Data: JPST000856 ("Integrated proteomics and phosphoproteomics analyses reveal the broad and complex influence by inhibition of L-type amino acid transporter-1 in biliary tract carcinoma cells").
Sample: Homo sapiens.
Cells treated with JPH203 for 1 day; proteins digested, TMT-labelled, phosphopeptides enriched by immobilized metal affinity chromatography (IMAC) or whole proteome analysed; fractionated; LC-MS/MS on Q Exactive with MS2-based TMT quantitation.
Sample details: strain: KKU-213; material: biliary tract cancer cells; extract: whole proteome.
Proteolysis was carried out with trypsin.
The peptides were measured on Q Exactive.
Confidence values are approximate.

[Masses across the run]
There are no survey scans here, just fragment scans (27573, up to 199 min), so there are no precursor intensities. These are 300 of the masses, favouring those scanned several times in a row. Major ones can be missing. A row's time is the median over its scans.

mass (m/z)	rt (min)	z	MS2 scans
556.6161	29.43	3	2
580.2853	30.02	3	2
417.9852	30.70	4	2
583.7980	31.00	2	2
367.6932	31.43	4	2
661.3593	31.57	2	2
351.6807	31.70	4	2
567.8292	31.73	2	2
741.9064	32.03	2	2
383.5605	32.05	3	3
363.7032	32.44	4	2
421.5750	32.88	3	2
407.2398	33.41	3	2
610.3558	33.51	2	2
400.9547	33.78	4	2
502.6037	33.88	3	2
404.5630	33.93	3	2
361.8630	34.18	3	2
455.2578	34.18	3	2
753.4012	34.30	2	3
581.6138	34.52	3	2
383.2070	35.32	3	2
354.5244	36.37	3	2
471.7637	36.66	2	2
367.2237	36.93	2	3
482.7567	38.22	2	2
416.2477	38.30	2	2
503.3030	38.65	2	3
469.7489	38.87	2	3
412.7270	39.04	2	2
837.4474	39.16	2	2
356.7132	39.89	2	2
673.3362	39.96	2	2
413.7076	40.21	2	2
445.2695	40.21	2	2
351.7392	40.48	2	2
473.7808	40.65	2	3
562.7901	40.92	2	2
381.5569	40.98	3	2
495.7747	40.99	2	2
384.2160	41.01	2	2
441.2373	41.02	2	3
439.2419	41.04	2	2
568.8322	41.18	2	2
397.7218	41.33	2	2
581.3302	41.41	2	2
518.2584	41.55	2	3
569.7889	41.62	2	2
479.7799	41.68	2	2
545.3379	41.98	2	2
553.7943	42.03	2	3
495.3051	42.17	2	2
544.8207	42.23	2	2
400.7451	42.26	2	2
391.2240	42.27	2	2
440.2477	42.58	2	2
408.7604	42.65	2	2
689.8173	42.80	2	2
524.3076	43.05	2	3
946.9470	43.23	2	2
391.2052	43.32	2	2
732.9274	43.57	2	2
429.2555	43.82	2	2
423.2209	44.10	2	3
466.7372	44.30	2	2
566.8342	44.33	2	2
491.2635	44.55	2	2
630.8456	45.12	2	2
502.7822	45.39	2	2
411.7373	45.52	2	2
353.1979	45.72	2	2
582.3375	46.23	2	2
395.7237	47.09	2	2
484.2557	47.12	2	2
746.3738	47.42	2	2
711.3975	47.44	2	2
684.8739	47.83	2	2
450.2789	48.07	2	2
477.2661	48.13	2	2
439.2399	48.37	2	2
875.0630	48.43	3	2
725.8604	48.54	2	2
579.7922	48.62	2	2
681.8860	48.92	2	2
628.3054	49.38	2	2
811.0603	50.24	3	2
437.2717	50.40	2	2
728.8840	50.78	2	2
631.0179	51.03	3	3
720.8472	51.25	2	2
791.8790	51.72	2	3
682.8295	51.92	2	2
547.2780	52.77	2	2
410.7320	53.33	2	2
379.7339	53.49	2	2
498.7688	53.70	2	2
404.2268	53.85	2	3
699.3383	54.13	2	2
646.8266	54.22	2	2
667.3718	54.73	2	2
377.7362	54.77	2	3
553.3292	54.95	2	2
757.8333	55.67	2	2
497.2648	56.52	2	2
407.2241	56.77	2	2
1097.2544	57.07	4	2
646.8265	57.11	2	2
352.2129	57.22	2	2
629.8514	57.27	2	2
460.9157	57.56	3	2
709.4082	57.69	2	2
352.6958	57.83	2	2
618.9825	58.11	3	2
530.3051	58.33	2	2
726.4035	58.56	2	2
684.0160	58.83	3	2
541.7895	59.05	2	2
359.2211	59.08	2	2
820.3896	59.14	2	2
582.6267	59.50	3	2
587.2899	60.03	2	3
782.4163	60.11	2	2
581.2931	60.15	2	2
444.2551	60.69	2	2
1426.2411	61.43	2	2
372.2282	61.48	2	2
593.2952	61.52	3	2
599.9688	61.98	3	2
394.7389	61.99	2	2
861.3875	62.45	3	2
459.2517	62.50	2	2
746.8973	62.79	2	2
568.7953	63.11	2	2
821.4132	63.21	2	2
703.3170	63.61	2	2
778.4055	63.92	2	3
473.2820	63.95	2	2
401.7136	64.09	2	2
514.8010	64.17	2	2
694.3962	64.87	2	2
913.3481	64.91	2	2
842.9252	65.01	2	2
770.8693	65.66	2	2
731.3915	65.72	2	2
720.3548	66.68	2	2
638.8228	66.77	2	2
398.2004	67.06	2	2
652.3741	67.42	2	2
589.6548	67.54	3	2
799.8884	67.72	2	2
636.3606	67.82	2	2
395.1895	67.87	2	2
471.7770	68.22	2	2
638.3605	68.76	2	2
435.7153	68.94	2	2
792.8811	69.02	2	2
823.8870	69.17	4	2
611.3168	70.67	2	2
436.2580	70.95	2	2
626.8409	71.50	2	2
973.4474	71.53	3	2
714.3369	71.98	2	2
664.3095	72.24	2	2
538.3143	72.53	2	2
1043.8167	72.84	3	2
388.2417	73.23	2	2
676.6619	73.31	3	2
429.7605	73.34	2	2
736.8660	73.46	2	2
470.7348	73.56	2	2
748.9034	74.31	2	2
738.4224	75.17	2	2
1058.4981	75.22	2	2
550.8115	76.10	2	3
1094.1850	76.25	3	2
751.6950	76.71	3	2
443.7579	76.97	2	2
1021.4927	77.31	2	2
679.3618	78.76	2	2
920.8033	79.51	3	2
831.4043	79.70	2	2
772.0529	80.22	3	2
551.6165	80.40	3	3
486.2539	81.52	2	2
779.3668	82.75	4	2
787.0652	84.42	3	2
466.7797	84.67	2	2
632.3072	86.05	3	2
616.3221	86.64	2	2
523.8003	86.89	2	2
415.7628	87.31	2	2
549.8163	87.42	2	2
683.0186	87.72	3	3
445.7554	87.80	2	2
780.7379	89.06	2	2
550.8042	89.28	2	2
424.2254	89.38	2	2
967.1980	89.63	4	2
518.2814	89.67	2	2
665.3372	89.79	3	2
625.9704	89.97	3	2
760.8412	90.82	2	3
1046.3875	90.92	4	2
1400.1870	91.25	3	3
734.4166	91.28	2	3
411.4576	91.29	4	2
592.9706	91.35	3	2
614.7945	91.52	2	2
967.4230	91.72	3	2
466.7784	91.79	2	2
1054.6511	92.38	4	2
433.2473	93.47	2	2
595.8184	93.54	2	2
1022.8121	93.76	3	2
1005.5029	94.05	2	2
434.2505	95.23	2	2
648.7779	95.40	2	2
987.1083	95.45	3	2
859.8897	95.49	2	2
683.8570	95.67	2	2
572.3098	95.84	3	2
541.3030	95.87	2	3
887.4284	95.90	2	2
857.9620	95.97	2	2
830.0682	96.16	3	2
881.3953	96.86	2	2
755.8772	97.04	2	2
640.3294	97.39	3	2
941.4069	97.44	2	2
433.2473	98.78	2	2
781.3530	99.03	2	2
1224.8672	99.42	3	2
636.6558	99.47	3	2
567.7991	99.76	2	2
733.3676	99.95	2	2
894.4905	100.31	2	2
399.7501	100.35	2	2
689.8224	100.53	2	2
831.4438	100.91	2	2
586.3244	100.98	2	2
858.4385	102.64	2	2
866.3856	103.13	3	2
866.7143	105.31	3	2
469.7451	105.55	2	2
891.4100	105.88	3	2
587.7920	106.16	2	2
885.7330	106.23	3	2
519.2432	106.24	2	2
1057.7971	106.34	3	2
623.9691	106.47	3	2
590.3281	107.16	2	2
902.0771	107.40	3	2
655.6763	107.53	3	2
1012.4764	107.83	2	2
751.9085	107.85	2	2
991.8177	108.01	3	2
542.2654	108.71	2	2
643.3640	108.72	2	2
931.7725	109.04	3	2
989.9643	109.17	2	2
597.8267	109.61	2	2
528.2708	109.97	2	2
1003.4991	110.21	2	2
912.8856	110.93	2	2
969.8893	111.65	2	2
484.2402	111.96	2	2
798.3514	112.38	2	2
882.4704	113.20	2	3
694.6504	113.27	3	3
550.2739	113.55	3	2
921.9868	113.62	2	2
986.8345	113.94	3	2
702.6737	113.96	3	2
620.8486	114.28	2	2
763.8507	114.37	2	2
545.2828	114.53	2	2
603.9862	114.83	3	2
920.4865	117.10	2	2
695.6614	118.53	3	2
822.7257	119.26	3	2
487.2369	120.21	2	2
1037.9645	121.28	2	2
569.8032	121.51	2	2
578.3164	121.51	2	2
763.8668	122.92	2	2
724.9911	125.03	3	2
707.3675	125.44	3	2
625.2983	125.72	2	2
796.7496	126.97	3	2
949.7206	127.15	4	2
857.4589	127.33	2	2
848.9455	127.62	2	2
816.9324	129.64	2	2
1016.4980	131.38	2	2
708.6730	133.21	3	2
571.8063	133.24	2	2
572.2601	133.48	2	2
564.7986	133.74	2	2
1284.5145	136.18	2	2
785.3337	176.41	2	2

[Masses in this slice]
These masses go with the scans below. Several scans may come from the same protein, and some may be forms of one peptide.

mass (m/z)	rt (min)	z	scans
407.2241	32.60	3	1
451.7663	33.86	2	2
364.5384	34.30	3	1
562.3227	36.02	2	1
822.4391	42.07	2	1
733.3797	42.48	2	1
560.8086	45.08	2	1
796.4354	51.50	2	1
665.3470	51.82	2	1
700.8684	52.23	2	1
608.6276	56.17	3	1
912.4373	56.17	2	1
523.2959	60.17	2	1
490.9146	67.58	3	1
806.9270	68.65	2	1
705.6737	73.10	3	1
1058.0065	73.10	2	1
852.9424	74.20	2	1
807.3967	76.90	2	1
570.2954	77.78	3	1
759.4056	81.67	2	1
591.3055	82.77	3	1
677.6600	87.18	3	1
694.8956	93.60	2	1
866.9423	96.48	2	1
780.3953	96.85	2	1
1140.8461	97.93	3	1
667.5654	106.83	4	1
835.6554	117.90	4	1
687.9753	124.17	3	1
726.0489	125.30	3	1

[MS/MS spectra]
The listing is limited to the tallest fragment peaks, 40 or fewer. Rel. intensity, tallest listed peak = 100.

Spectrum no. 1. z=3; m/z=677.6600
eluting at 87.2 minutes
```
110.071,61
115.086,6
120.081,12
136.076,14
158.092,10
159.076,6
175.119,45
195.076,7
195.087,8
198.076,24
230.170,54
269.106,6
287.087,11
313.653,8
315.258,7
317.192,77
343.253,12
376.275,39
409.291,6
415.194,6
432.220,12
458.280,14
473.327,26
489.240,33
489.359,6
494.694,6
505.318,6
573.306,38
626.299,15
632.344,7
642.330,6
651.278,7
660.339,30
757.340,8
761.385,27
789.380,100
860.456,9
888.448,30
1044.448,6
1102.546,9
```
Peptide candidates: {"(tmt)-IDDSEVVDATMHGN(deam)AAR": "99%"}
Labelled peaks: 110.071 is immonium H, 158.092 is y(1)-NH3, 175.119 is y(1), 195.087 is internal HG, 230.170 is whole tag, 269.106 is internal MH, 313.653 is y(6)++, 315.258 is a(1), 317.192 is y(3), 343.253 is b(1), 415.194 is y(4)-NH3, 432.220 is y(4), 458.280 is b(2), 489.240 is y(5), 573.306 is b(3), 626.299 is y(6), 632.344 is a(4), 642.330 is b(4)-H2O, 660.339 is b(4), 757.340 is y(7), 761.385 is a(5), 789.380 is b(5), 860.456 is a(6), 888.448 is b(6), 1044.448 is y(10), 1102.546 is b(8)

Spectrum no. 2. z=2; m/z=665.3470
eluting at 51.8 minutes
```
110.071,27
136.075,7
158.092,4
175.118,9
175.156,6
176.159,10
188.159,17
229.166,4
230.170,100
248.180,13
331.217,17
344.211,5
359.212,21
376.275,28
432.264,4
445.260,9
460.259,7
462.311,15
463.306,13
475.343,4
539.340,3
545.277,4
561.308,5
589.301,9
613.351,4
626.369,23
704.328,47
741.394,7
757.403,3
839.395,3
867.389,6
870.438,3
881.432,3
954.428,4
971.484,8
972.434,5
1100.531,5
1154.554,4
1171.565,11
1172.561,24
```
Peptide candidates: {"(tmt)-ETEDYSK(tmt)": "90%"}
Labelled peaks: 136.075 is immonium Y, 230.170 is whole tag, 331.217 is a(1), 359.212 is b(1), 376.275 is y(1), 432.264 is a(2), 460.259 is b(2), 463.306 is y(2), 561.308 is a(3), 589.301 is b(3), 626.369 is y(3), 704.328 is b(4), 741.394 is y(4), 839.395 is a(5), 867.389 is b(5), 870.438 is y(5), 954.428 is b(6), 971.484 is y(6)

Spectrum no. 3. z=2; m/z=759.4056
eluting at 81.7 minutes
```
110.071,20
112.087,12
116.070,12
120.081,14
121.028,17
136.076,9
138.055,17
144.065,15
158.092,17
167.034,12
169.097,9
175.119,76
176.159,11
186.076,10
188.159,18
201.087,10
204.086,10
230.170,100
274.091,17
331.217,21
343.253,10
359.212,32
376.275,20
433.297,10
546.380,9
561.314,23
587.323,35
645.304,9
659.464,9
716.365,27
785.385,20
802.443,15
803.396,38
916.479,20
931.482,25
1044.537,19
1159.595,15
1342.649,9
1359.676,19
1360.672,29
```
Peptide candidates: {"(tmt)-ELDESLQVAER": "99%"}
Labelled peaks: 112.087 is immonium R-NH3, 158.092 is y(1)-NH3, 175.119 is y(1), 201.087 is internal AE, 230.170 is whole tag, 331.217 is a(1), 359.212 is b(1), 587.323 is b(3), 716.365 is b(4), 785.385 is b(5)-H2O, 802.443 is y(7), 803.396 is b(5), 916.479 is b(6), 931.482 is y(8), 1044.537 is b(7), 1159.595 is y(10)

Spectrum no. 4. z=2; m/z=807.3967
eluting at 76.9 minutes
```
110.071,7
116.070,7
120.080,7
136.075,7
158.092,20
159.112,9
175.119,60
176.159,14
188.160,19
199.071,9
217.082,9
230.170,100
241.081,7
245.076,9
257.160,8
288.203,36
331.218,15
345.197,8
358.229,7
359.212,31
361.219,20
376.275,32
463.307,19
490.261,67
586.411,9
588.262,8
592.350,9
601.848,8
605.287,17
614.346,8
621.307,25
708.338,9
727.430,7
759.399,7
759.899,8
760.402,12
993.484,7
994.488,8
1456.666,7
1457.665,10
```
Peptide candidates: {"(tmt)-EFDSSTLN(deam)ESVR": "99%"}
Labelled peaks: 120.080 is immonium F, 158.092 is y(1)-NH3, 175.119 is y(1), 199.071 is internal ES-H2O, 217.082 is internal ES, 230.170 is whole tag, 245.076 is internal N(deam)E, 257.160 is y(2)-NH3, 331.218 is a(1), 359.212 is b(1), 361.219 is y(3), 490.261 is y(4), 588.262 is y(5)-NH3, 605.287 is y(5), 621.307 is b(3), 708.338 is b(4), 993.484 is y(9), 994.488 is y(9) iso1

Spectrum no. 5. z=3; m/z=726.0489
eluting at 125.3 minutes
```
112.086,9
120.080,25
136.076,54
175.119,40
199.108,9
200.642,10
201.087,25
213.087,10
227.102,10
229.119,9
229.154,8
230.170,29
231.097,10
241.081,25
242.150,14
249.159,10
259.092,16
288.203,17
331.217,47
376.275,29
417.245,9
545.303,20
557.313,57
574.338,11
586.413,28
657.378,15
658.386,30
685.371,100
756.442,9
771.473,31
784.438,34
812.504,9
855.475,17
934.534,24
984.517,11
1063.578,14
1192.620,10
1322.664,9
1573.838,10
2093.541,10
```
Peptide candidates: {"(tmt)-TPEQVAEEEYLLQELR": "99%"}
Labelled peaks: 112.086 is immonium R-NH3, 136.076 is immonium Y, 175.119 is y(1), 199.108 is internal PE-CO, 201.087 is internal AE, 227.102 is internal PE, 230.170 is whole tag, 231.097 is internal EE-CO, 241.081 is internal EE-H2O, 242.150 is internal LQ, 259.092 is internal EE, 288.203 is y(2), 331.217 is b(1), 417.245 is y(3), 545.303 is y(4), 557.313 is b(3), 657.378 is a(4), 658.386 is y(5), 685.371 is b(4), 756.442 is a(5), 771.473 is y(6), 784.438 is b(5), 855.475 is b(6), 934.534 is y(7), 984.517 is b(7), 1063.578 is y(8), 1192.620 is y(9)

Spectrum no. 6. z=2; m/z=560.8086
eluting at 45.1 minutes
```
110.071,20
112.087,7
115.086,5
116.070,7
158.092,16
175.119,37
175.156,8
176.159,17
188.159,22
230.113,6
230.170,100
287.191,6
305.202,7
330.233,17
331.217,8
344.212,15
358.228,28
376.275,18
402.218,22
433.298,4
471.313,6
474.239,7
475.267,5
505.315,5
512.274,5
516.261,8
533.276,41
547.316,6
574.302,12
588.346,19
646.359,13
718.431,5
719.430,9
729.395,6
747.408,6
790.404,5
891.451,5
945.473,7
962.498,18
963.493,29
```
Peptide candidates: {"(tmt)-TSDITQAR": "90%"}
Labelled peaks: 112.087 is immonium R-NH3, 158.092 is y(1)-NH3, 175.119 is y(1), 230.170 is whole tag, 331.217 is b(1), 533.276 is b(3), 588.346 is y(5), 646.359 is b(4), 729.395 is b(5)-H2O, 747.408 is b(5), 790.404 is y(7)

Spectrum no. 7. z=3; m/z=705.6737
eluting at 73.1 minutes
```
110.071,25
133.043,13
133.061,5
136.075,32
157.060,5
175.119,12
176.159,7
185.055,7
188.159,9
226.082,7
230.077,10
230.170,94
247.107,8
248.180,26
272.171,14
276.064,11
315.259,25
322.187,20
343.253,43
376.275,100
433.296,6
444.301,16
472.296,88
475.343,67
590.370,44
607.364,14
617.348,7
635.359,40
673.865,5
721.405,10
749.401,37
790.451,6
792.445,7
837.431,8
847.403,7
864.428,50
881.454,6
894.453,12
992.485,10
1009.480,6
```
Peptide candidates: {"(tmt)-IEYNDQNDGSC(cam)DVK(tmt)": "99%"}
Labelled peaks: 133.043 is immonium C(cam), 136.075 is immonium Y, 230.077 is internal ND, 230.170 is whole tag, 276.064 is internal C(cam)D, 315.259 is a(1), 343.253 is b(1), 376.275 is y(1), 444.301 is a(2), 472.296 is b(2), 475.343 is y(2), 590.370 is y(3), 607.364 is a(3), 617.348 is b(3)-H2O, 635.359 is b(3), 721.405 is a(4), 749.401 is b(4), 837.431 is y(5), 847.403 is b(5)-NH3, 864.428 is b(5), 894.453 is y(6), 992.485 is b(6), 1009.480 is y(7)

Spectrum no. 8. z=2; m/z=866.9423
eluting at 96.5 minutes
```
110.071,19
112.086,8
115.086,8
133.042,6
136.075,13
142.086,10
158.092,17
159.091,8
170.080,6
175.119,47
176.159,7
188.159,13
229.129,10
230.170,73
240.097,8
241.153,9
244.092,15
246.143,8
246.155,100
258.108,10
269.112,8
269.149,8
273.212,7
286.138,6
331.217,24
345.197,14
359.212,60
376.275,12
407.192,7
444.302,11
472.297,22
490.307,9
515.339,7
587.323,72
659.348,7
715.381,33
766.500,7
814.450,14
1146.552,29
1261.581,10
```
Peptide candidates: {"(tmt)-ELN(deam)QVMEQLGDAR": "99%"}
Labelled peaks: 112.086 is immonium R-NH3, 158.092 is y(1)-NH3, 175.119 is y(1), 229.129 is y(2)-NH3, 230.170 is whole tag, 240.097 is internal EQ-H2O, 244.092 is internal N(deam)Q, 246.155 is y(2), 258.108 is internal EQ, 286.138 is internal LGD, 331.217 is a(1), 359.212 is b(1), 444.302 is a(2), 472.297 is b(2), 587.323 is b(3), 659.348 is y(6), 715.381 is b(4), 814.450 is b(5), 1146.552 is y(10), 1261.581 is y(11)

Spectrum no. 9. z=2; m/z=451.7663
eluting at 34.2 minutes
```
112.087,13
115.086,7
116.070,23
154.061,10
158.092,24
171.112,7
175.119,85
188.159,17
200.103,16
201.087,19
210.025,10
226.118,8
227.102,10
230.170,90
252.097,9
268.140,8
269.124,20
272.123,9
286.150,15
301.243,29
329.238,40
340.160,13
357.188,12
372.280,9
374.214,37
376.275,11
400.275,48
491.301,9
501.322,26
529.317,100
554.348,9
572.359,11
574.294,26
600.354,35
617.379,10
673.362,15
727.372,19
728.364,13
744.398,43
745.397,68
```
Peptide candidates: {"(tmt)-GLQ(deam)AGAR": "95%"}
Labelled peaks: 112.087 is immonium R-NH3, 158.092 is y(1)-NH3, 175.119 is y(1), 200.103 is internal AGA, 230.170 is whole tag, 286.150 is y(3)-NH3, 357.188 is y(4)-NH3, 372.280 is a(2), 374.214 is y(4), 400.275 is b(2), 501.322 is a(3), 529.317 is b(3), 572.359 is a(4), 600.354 is b(4)

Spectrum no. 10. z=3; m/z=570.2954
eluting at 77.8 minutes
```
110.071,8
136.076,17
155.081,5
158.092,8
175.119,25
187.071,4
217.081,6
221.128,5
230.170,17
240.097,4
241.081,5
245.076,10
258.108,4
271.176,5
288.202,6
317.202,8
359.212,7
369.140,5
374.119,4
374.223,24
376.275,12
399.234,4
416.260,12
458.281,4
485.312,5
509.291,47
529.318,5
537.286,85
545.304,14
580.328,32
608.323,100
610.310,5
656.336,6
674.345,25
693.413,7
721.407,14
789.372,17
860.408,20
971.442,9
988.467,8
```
Peptide candidates: {"(tmt)-SGYAIQADEEQLR": "99%"}
Labelled peaks: 136.076 is immonium Y, 158.092 is y(1)-NH3, 175.119 is y(1), 187.071 is internal AD, 217.081 is internal DE-CO, 230.170 is whole tag, 240.097 is internal EQ-H2O, 245.076 is internal DE, 258.108 is internal EQ, 271.176 is y(2)-NH3, 288.202 is y(2), 317.202 is b(1), 374.119 is internal DEE, 374.223 is b(2), 399.234 is y(3)-NH3, 416.260 is y(3), 509.291 is a(3), 537.286 is b(3), 545.304 is y(4), 580.328 is a(4), 608.323 is b(4), 656.336 is y(5)-H2O, 674.345 is y(5), 693.413 is a(5), 721.407 is b(5), 789.372 is y(6), 860.408 is y(7), 971.442 is y(8)-NH3, 988.467 is y(8)

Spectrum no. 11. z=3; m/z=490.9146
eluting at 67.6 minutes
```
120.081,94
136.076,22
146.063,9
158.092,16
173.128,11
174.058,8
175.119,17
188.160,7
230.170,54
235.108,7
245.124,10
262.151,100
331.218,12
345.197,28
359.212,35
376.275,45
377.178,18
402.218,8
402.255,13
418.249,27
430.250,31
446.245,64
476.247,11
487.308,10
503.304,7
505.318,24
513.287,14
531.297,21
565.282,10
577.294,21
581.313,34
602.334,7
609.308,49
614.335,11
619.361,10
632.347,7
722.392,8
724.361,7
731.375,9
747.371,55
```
Peptide candidates: {"(tmt)-EATTDFTVDSR": "99%"}
Labelled peaks: 120.081 is immonium F, 158.092 is y(1)-NH3, 175.119 is y(1), 230.170 is whole tag, 245.124 is y(2)-NH3, 262.151 is y(2), 331.218 is a(1), 359.212 is b(1), 377.178 is y(3), 402.255 is a(2), 430.250 is b(2), 476.247 is y(4), 503.304 is a(3), 513.287 is b(3)-H2O, 531.297 is b(3), 577.294 is y(5), 614.335 is b(4)-H2O, 632.347 is b(4), 724.361 is y(6), 747.371 is b(5)

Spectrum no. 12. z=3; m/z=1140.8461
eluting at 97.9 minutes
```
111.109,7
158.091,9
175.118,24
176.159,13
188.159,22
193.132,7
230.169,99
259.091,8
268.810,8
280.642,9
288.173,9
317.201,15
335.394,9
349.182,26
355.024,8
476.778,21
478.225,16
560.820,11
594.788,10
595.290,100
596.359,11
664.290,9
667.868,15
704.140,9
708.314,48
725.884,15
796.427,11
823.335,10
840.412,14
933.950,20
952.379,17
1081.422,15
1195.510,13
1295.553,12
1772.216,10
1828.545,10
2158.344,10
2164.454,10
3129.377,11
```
Peptide candidates: {"(tmt)-SYDK(tmt)PAVDDDDEGMETLEEDTEESSR": "99%"}
Labelled peaks: 158.091 is y(1)-NH3, 175.118 is y(1), 230.169 is whole tag, 259.091 is internal EE, 317.201 is b(1), 349.182 is y(3), 476.778 is b(4)++, 478.225 is y(4), 560.820 is b(6)++, 595.290 is b(3), 667.868 is b(8)++, 708.314 is y(6), 823.335 is y(7), 840.412 is b(11)++, 952.379 is y(8), 1081.422 is y(9), 1295.553 is y(11)

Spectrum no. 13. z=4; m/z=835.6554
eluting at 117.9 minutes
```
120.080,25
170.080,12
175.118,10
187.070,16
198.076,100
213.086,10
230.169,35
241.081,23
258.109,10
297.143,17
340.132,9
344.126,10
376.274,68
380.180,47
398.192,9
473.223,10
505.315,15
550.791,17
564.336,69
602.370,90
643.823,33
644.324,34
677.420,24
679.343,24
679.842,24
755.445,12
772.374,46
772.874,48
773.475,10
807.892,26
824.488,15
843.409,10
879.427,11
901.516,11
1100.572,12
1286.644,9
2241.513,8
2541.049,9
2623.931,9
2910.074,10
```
Peptide candidates: {"(tmt)-LREEEVDADAADAAAAEEEDGEFLGMK(tmt)": "90%"}
Labelled peaks: 120.080 is immonium F, 230.169 is whole tag, 258.109 is internal ADA, 376.274 is y(1), 550.791 is b(7)++, 564.336 is y(3), 643.823 is b(9)++, 644.324 is b(9)++ iso1, 677.420 is y(4), 679.343 is b(10)++, 679.842 is b(10)++ iso1, 772.374 is b(12)++, 772.874 is b(12)++ iso1, 807.892 is b(13)++, 824.488 is y(5), 843.409 is b(14)++, 1100.572 is b(7), 1286.644 is b(9)

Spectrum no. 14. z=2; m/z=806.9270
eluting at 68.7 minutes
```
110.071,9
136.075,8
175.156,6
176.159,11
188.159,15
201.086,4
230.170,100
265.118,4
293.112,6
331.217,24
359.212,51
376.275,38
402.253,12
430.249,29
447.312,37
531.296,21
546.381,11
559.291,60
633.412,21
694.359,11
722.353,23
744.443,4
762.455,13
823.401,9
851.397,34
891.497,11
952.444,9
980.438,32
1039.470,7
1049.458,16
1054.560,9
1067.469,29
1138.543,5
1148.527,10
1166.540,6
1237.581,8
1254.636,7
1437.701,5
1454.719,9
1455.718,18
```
Peptide candidates: {"(tmt)-EAEYEESVAK(tmt)": "99%"}
Labelled peaks: 136.075 is immonium Y, 201.086 is internal AE, 230.170 is whole tag, 265.118 is internal EY-CO, 293.112 is internal EY, 331.217 is a(1), 359.212 is b(1), 376.275 is y(1), 402.253 is a(2), 430.249 is b(2), 447.312 is y(2), 531.296 is a(3), 546.381 is y(3), 559.291 is b(3), 633.412 is y(4), 694.359 is a(4), 722.353 is b(4), 744.443 is y(5)-H2O, 762.455 is y(5), 823.401 is a(5), 851.397 is b(5), 891.497 is y(6), 952.444 is a(6), 980.438 is b(6), 1039.470 is a(7), 1049.458 is b(7)-H2O, 1054.560 is y(7), 1067.469 is b(7), 1138.543 is a(8), 1148.527 is b(8)-H2O, 1166.540 is b(8), 1237.581 is b(9), 1254.636 is y(9)

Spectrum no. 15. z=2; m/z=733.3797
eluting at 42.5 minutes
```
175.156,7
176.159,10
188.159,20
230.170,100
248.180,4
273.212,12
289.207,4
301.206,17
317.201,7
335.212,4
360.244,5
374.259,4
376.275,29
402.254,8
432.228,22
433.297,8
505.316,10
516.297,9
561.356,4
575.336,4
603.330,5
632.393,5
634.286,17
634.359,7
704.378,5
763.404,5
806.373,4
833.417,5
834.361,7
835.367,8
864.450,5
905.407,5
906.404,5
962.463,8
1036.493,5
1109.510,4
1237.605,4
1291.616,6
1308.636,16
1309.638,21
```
Peptide candidates: {"(tmt)-SDSDAEAQGK(tmt)": "99%"}
Labelled peaks: 230.170 is whole tag, 289.207 is a(1), 317.201 is b(1), 376.275 is y(1), 432.228 is b(2), 433.297 is y(2), 561.356 is y(3), 632.393 is y(4), 634.286 is b(4), 806.373 is a(6), 834.361 is b(6), 835.367 is b(6) iso1, 905.407 is b(7), 906.404 is b(7) iso1

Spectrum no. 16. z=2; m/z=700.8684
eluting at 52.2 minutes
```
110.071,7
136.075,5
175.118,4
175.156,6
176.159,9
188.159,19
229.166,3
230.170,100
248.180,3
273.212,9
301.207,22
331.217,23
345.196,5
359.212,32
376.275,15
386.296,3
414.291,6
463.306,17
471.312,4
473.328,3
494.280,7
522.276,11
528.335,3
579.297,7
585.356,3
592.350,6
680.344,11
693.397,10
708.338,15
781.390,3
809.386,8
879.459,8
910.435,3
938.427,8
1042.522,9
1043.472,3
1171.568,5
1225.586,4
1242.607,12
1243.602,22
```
Peptide candidates: {"(tmt)-EYGETESK(tmt)": "99%"}
Labelled peaks: 136.075 is immonium Y, 230.170 is whole tag, 331.217 is a(1), 359.212 is b(1), 376.275 is y(1), 463.306 is y(2), 494.280 is a(2), 522.276 is b(2), 579.297 is b(3), 592.350 is y(3), 680.344 is a(4), 693.397 is y(4), 708.338 is b(4), 781.390 is a(5), 809.386 is b(5), 879.459 is y(6), 910.435 is a(6), 938.427 is b(6), 1042.522 is y(7)

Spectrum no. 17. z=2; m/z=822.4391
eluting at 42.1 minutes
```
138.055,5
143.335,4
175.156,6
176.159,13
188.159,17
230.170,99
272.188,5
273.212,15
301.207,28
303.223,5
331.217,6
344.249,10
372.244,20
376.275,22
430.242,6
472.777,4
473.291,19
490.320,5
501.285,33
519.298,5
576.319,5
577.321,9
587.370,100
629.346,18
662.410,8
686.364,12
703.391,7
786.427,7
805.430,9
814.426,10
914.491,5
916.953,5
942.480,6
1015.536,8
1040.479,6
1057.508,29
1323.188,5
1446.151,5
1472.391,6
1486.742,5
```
Peptide candidates: {"(tmt)-AAEQGQQDPNK(tmt)": "99%"}
Labelled peaks: 230.170 is whole tag, 273.212 is a(1), 301.207 is b(1), 344.249 is a(2), 372.244 is b(2), 376.275 is y(1), 473.291 is a(3), 490.320 is y(2), 501.285 is b(3), 587.370 is y(3), 629.346 is b(4), 686.364 is b(5), 786.427 is a(6), 814.426 is b(6), 914.491 is a(7), 942.480 is b(7), 1015.536 is y(7), 1040.479 is b(8)-NH3, 1057.508 is b(8)

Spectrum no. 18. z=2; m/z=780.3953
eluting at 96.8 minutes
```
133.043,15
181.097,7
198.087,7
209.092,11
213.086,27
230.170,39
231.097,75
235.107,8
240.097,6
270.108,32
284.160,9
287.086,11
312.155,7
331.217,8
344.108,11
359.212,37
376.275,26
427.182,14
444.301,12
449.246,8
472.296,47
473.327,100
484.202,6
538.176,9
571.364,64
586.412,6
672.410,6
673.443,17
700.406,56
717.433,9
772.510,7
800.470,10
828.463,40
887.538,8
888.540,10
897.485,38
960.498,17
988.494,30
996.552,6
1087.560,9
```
Peptide candidates: {"(tmt)-EIVEQC(cam)VLEPD": "99%"}
Labelled peaks: 133.043 is immonium C(cam), 213.086 is y(2)-H2O, 230.170 is whole tag, 231.097 is y(2), 331.217 is a(1), 359.212 is b(1), 444.301 is a(2), 472.296 is b(2), 571.364 is b(3), 672.410 is a(4), 700.406 is b(4), 800.470 is a(5), 828.463 is b(5), 960.498 is a(6), 988.494 is b(6), 1087.560 is b(7)

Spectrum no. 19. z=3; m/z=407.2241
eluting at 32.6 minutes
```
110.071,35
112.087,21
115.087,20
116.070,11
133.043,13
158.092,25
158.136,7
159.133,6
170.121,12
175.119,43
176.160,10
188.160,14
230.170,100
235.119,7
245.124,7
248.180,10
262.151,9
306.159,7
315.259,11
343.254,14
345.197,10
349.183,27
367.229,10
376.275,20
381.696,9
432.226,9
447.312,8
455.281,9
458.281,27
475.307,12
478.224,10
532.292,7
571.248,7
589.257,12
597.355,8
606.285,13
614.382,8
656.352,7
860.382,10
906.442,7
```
Peptide candidates: {"(tmt)-IDRQESSR": "99%"}
Labelled peaks: 112.087 is immonium R-NH3, 158.092 is y(1)-NH3, 175.119 is y(1), 230.170 is whole tag, 245.124 is y(2)-NH3, 262.151 is y(2), 315.259 is a(1), 343.254 is b(1), 349.183 is y(3), 381.696 is y(6)++, 458.281 is b(2), 478.224 is y(4), 589.257 is y(5)-NH3, 597.355 is b(3)-NH3, 606.285 is y(5), 614.382 is b(3), 860.382 is y(7)-NH3

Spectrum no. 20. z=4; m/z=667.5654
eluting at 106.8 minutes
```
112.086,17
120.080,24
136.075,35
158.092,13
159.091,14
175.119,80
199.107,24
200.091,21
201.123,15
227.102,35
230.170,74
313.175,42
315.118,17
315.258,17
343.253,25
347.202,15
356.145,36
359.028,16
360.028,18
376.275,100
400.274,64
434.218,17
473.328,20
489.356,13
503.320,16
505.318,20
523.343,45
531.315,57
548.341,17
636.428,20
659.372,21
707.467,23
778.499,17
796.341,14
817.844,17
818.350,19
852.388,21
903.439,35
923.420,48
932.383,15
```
Peptide candidates: {"(tmt)-LGMQEDLEEMRREEEEMQR": "90%"}
Labelled peaks: 112.086 is immonium R-NH3, 158.092 is y(1)-NH3, 175.119 is y(1), 230.170 is whole tag, 315.258 is a(1), 343.253 is b(1), 400.274 is b(2), 434.218 is y(3), 503.320 is a(3), 531.315 is b(3), 659.372 is b(4), 817.844 is y(12)-NH3++, 818.350 is y(12)-NH3++ iso1, 903.439 is b(6), 932.383 is y(7)-H2O

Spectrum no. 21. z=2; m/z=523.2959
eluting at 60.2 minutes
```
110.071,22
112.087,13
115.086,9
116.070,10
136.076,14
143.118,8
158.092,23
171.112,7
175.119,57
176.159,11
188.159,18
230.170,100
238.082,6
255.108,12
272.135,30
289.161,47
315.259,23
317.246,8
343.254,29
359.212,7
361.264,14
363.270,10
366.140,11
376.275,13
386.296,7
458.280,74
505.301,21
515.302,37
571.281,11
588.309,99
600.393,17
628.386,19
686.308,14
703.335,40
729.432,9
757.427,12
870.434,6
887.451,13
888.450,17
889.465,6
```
Peptide candidates: {"(tmt)-LN(deam)GLENR": "99%"}
Labelled peaks: 112.087 is immonium R-NH3, 143.118 is internal GL-CO, 158.092 is y(1)-NH3, 171.112 is internal GL, 175.119 is y(1), 230.170 is whole tag, 272.135 is y(2)-NH3, 289.161 is y(2), 315.259 is a(1), 343.254 is b(1), 458.280 is b(2), 515.302 is b(3), 571.281 is y(5)-NH3, 588.309 is y(5), 600.393 is a(4), 628.386 is b(4), 686.308 is y(6)-NH3, 703.335 is y(6), 729.432 is a(5), 757.427 is b(5)

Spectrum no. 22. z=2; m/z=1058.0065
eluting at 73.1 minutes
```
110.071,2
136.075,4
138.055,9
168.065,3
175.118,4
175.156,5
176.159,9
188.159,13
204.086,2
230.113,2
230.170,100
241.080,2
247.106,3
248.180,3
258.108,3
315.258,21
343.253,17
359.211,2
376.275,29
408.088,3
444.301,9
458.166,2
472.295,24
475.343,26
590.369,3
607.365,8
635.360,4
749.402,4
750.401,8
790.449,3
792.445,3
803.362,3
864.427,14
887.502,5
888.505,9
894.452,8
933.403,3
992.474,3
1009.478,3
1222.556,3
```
Same neutral mass as scan 7, in a different charge state and at about the same time. The peaks in common include that scan's b(3), b(4), b(5), y(1), y(2), y(3), y(6) and y(7).
Peptide candidates: {"(tmt)-IEYNDQNDGSC(cam)DVK(tmt)": "99%"}
Labelled peaks: 136.075 is immonium Y, 230.170 is whole tag, 315.258 is a(1), 343.253 is b(1), 376.275 is y(1), 444.301 is a(2), 472.295 is b(2), 475.343 is y(2), 590.369 is y(3), 607.365 is a(3), 635.360 is b(3), 749.402 is b(4), 750.401 is y(4), 864.427 is b(5), 894.452 is y(6), 1009.478 is y(7)

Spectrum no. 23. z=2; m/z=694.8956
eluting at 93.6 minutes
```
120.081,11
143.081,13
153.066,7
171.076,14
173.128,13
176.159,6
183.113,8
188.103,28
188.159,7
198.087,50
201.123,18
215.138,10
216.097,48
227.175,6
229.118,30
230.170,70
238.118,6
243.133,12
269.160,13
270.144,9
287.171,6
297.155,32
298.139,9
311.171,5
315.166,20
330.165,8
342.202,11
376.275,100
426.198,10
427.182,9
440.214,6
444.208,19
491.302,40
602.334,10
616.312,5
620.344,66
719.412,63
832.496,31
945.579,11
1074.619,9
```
Peptide candidates: {"NTVELLVEDK(tmt)": "99%"}
Labelled peaks: 173.128 is internal TV-CO, 183.113 is internal TV-H2O, 188.103 is a(2), 198.087 is b(2)-H2O, 201.123 is internal TV, 215.138 is internal EL-CO, 216.097 is b(2), 227.175 is internal LL, 229.118 is internal VE, 230.170 is whole tag, 243.133 is internal EL, 287.171 is a(3), 297.155 is b(3)-H2O, 298.139 is b(3)-NH3, 315.166 is b(3), 330.165 is internal TVE, 342.202 is internal VEL, 376.275 is y(1), 426.198 is b(4)-H2O, 427.182 is b(4)-NH3, 444.208 is b(4), 491.302 is y(2), 602.334 is y(3)-H2O, 620.344 is y(3), 719.412 is y(4), 832.496 is y(5), 945.579 is y(6), 1074.619 is y(7)

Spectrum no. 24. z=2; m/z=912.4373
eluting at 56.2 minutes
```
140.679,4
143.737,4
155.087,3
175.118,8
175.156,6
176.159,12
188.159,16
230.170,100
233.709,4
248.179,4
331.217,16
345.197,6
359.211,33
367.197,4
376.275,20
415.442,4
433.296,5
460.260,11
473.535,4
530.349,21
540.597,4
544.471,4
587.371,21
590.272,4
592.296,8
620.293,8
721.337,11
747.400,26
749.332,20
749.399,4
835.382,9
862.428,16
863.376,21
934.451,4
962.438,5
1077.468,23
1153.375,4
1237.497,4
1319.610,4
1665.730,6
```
Peptide candidates: {"(tmt)-ETC(cam)ENVDC(cam)GPGK(tmt)": "99%"}
Labelled peaks: 230.170 is whole tag, 331.217 is a(1), 359.211 is b(1), 376.275 is y(1), 433.296 is y(2), 460.260 is b(2), 530.349 is y(3), 587.371 is y(4), 592.296 is a(3), 620.293 is b(3), 721.337 is a(4), 747.400 is y(5), 749.332 is b(4), 835.382 is a(5), 862.428 is y(6), 863.376 is b(5), 934.451 is a(6), 962.438 is b(6), 1077.468 is b(7), 1237.497 is b(8)

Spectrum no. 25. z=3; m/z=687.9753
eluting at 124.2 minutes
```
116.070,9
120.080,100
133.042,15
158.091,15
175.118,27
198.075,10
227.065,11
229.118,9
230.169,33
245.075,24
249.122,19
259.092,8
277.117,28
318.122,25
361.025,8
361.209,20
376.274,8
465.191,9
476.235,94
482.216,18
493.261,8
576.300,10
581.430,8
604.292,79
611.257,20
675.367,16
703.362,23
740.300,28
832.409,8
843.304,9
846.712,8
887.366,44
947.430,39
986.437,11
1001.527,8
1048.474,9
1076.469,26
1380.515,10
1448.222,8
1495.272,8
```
Peptide candidates: {"(tmt)-MN(deam)QVEDEVFEEFC(cam)R": "99%"}
Labelled peaks: 120.080 is immonium F, 133.042 is immonium C(cam), 158.091 is y(1)-NH3, 175.118 is y(1), 227.065 is internal ED-H2O, 229.118 is internal VE, 230.169 is whole tag, 245.075 is internal ED, 249.122 is internal FE-CO, 259.092 is internal EE, 277.117 is internal FE, 318.122 is y(2)-NH3, 361.209 is b(1), 465.191 is y(3)-NH3, 476.235 is b(2), 482.216 is y(3), 576.300 is a(3), 604.292 is b(3), 611.257 is y(4), 675.367 is a(4), 703.362 is b(4), 740.300 is y(5), 832.409 is b(5), 887.366 is y(6), 947.430 is b(6), 986.437 is y(7), 1048.474 is a(7), 1076.469 is b(7)

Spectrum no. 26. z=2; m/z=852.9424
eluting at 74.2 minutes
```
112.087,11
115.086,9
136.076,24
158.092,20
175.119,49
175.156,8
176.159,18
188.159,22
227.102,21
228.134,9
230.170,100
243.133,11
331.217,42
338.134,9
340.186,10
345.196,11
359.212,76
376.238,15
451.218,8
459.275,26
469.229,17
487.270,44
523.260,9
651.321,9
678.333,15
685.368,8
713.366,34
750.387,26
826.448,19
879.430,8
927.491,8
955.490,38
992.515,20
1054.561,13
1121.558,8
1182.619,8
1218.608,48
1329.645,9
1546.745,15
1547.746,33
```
Peptide candidates: {"(tmt)-EQPELEVQYQGR": "99%"}
Labelled peaks: 112.087 is immonium R-NH3, 136.076 is immonium Y, 158.092 is y(1)-NH3, 175.119 is y(1), 227.102 is internal PE, 228.134 is internal VQ, 230.170 is whole tag, 243.133 is internal EL, 331.217 is a(1), 340.186 is internal PEL, 359.212 is b(1), 459.275 is a(2), 469.229 is internal PELE, 487.270 is b(2), 523.260 is y(4), 651.321 is y(5), 685.368 is a(4), 713.366 is b(4), 750.387 is y(6), 826.448 is b(5), 879.430 is y(7), 927.491 is a(6), 955.490 is b(6), 992.515 is y(8), 1054.561 is b(7), 1121.558 is y(9), 1182.619 is b(8), 1218.608 is y(10), 1329.645 is y(11)-NH3

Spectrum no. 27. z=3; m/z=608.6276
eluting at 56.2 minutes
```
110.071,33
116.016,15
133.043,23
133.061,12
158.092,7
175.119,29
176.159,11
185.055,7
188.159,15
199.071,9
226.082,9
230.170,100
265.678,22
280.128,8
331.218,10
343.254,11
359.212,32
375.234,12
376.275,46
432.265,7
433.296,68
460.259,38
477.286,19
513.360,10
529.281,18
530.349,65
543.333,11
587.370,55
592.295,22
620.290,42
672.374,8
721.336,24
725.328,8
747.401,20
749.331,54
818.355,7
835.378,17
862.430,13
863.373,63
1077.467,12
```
The same neutral mass as scan 24, in a different charge state and at about the same time. The peaks in common include scan 24's b(5), b(7), y(1), y(2), y(3), y(4), y(5) and y(6).
Peptide candidates: {"(tmt)-ETC(cam)ENVDC(cam)GPGK(tmt)": "99%"}
Labelled peaks: 133.043 is immonium C(cam), 230.170 is whole tag, 265.678 is y(3)++, 331.218 is a(1), 359.212 is b(1), 376.275 is y(1), 432.265 is a(2), 433.296 is y(2), 460.259 is b(2), 530.349 is y(3), 587.370 is y(4), 592.295 is a(3), 620.290 is b(3), 721.336 is a(4), 747.401 is y(5), 749.331 is b(4), 835.378 is a(5), 862.430 is y(6), 863.373 is b(5), 1077.467 is b(7)

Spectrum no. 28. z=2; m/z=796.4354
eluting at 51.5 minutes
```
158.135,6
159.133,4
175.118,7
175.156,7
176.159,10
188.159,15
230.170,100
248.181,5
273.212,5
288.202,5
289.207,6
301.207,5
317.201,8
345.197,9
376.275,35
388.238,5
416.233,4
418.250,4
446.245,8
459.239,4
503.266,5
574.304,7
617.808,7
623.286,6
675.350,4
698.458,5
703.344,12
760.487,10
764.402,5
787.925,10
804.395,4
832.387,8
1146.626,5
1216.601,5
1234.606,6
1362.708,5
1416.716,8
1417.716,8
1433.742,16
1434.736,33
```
Peptide candidates: {"(tmt)-SEQEELRDK(tmt)": "99%"}
Labelled peaks: 230.170 is whole tag, 289.207 is a(1), 317.201 is b(1), 376.275 is y(1), 418.250 is a(2), 446.245 is b(2), 574.304 is b(3), 675.350 is a(4), 703.344 is b(4), 760.487 is y(4), 787.925 is prec-NH3++, 804.395 is a(5), 832.387 is b(5), 1146.626 is y(7), 1216.601 is b(8)

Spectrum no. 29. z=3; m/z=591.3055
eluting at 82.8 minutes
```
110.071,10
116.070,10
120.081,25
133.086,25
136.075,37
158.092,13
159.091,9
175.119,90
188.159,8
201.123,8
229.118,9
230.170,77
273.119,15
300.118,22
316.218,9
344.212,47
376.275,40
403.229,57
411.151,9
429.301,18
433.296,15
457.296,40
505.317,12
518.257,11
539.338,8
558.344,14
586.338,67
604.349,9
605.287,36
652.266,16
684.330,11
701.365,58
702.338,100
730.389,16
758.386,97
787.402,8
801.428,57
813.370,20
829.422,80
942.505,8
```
Peptide candidates: {"(tmt)-NLEN(deam)GALQPSDLDR": "99%"}
Labelled peaks: 158.092 is y(1)-NH3, 175.119 is y(1), 201.123 is internal DL-CO, 229.118 is internal DL, 230.170 is whole tag, 273.119 is y(2)-NH3, 300.118 is internal PSD, 316.218 is a(1), 344.212 is b(1), 403.229 is y(3), 429.301 is a(2), 457.296 is b(2), 518.257 is y(4), 558.344 is a(3), 586.338 is b(3), 605.287 is y(5), 701.365 is b(4), 702.338 is y(6), 730.389 is a(5), 758.386 is b(5), 801.428 is a(6), 813.370 is y(7)-NH3, 829.422 is b(6), 942.505 is b(7)

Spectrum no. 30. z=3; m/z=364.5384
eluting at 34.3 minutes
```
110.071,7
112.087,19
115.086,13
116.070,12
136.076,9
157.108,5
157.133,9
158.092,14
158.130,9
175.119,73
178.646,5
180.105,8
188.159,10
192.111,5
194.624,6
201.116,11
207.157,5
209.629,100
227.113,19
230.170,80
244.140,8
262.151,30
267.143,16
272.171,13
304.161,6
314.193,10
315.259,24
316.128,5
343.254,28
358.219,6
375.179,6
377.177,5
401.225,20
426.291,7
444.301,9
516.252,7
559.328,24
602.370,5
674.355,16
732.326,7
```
Peptide candidates: {"(tmt)-ITDDSRR": "99%"}
Labelled peaks: 112.087 is immonium R-NH3, 157.108 is y(1)-H2O, 158.092 is y(1)-NH3, 175.119 is y(1), 201.116 is y(3)-NH3++, 209.629 is y(3)++, 230.170 is whole tag, 244.140 is internal SR, 267.143 is y(4)++, 314.193 is y(2)-NH3, 315.259 is a(1), 343.254 is b(1), 375.179 is y(6)++, 401.225 is y(3)-NH3, 426.291 is b(2)-H2O, 444.301 is b(2), 516.252 is y(4)-NH3, 559.328 is b(3), 674.355 is b(4), 732.326 is y(6)-NH3

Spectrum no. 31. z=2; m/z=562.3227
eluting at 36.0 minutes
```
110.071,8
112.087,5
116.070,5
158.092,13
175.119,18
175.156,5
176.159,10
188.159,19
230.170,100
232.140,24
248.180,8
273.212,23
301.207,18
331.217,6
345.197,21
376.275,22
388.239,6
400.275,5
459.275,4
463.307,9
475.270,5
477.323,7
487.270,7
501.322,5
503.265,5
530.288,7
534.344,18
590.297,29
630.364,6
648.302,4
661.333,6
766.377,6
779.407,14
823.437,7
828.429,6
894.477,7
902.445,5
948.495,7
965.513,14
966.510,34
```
Peptide candidates: {"(tmt)-ASSDASK(tmt)": "99%"}
Labelled peaks: 230.170 is whole tag, 273.212 is a(1), 301.207 is b(1), 376.275 is y(1), 388.239 is b(2), 463.307 is y(2), 475.270 is b(3), 534.344 is y(3), 590.297 is b(4), 661.333 is b(5), 823.437 is y(6)

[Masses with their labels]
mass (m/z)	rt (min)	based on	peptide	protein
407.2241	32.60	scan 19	(tmt)-IDRQESSR	SMC1A
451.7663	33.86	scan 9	(tmt)-GLQ(deam)AGAR	DPP7
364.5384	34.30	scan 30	(tmt)-ITDDSRR	FLNB
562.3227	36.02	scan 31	(tmt)-ASSDASK(tmt)	FLNB
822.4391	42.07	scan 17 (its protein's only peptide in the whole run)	(tmt)-AAEQGQQDPNK(tmt)	APBB2 (rests on one peptide)
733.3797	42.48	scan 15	(tmt)-SDSDAEAQGK(tmt)	PRKAA1
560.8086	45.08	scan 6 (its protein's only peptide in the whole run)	(tmt)-TSDITQAR	IRF2 (rests on one peptide)
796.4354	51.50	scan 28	(tmt)-SEQEELRDK(tmt)	KRI1
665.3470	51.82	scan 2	(tmt)-ETEDYSK(tmt)	LAMC2
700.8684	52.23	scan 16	(tmt)-EYGETESK(tmt)	SVIL
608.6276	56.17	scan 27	(tmt)-ETC(cam)ENVDC(cam)GPGK(tmt)	FST
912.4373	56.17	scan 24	(tmt)-ETC(cam)ENVDC(cam)GPGK(tmt)	FST
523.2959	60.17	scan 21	(tmt)-LN(deam)GLENR	FLNB
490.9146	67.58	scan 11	(tmt)-EATTDFTVDSR	FLNB
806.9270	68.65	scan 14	(tmt)-EAEYEESVAK(tmt)	WDR3
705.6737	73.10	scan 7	(tmt)-IEYNDQNDGSC(cam)DVK(tmt)	FLNB
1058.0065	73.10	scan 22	(tmt)-IEYNDQNDGSC(cam)DVK(tmt)	FLNB
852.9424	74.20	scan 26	(tmt)-EQPELEVQYQGR	FST
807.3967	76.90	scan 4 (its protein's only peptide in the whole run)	(tmt)-EFDSSTLN(deam)ESVR	YIPF6 (rests on one peptide)
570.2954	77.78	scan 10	(tmt)-SGYAIQADEEQLR	NUP54
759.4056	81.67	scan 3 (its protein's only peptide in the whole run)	(tmt)-ELDESLQVAER	CLU (rests on one peptide)
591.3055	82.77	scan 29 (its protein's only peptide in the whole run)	(tmt)-NLEN(deam)GALQPSDLDR	STK24 (or a close relative) (rests on one peptide)
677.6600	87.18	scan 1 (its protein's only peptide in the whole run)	(tmt)-IDDSEVVDATMHGN(deam)AAR	KMT2A (rests on one peptide)
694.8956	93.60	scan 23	NTVELLVEDK(tmt)	FLNB
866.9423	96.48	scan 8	(tmt)-ELN(deam)QVMEQLGDAR	SMC1A
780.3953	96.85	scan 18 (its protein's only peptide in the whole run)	(tmt)-EIVEQC(cam)VLEPD	CIAO2A (rests on one peptide)
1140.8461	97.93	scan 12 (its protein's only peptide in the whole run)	(tmt)-SYDK(tmt)PAVDDDDEGMETLEEDTEESSR	PARD3 (rests on one peptide)
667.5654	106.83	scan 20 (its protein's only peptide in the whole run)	(tmt)-LGMQEDLEEMRREEEEMQR	SPTY2D1 (rests on one peptide)
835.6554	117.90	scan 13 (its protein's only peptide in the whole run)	(tmt)-LREEEVDADAADAAAAEEEDGEFLGMK(tmt)	YIPF3 (rests on one peptide)
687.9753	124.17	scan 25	(tmt)-MN(deam)QVEDEVFEEFC(cam)R	SMC1A
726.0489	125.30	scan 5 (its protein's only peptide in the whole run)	(tmt)-TPEQVAEEEYLLQELR	DMAP1 (rests on one peptide)

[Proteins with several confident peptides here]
- Scans 7, 11, 21, 22, 23, 30 and 31: 6 peptides of Filamin-B (FLNB, O75369). These scans cover residues 400-409, 594-607, 949-955, 1246-1256, 1908-1914 and 2508-2514 of its 2602 residues.
- Scans 8, 19 and 25: 3 peptides of Structural maintenance of chromosomes protein 1A (SMC1A, Q14683). These scans cover residues 476-496 and 769-782 of its 1233 residues.
- Scans 24, 26 and 27: 2 peptides of Follistatin (FST, P19883). These scans cover residues 93-104 and 152-163 of its 344 residues.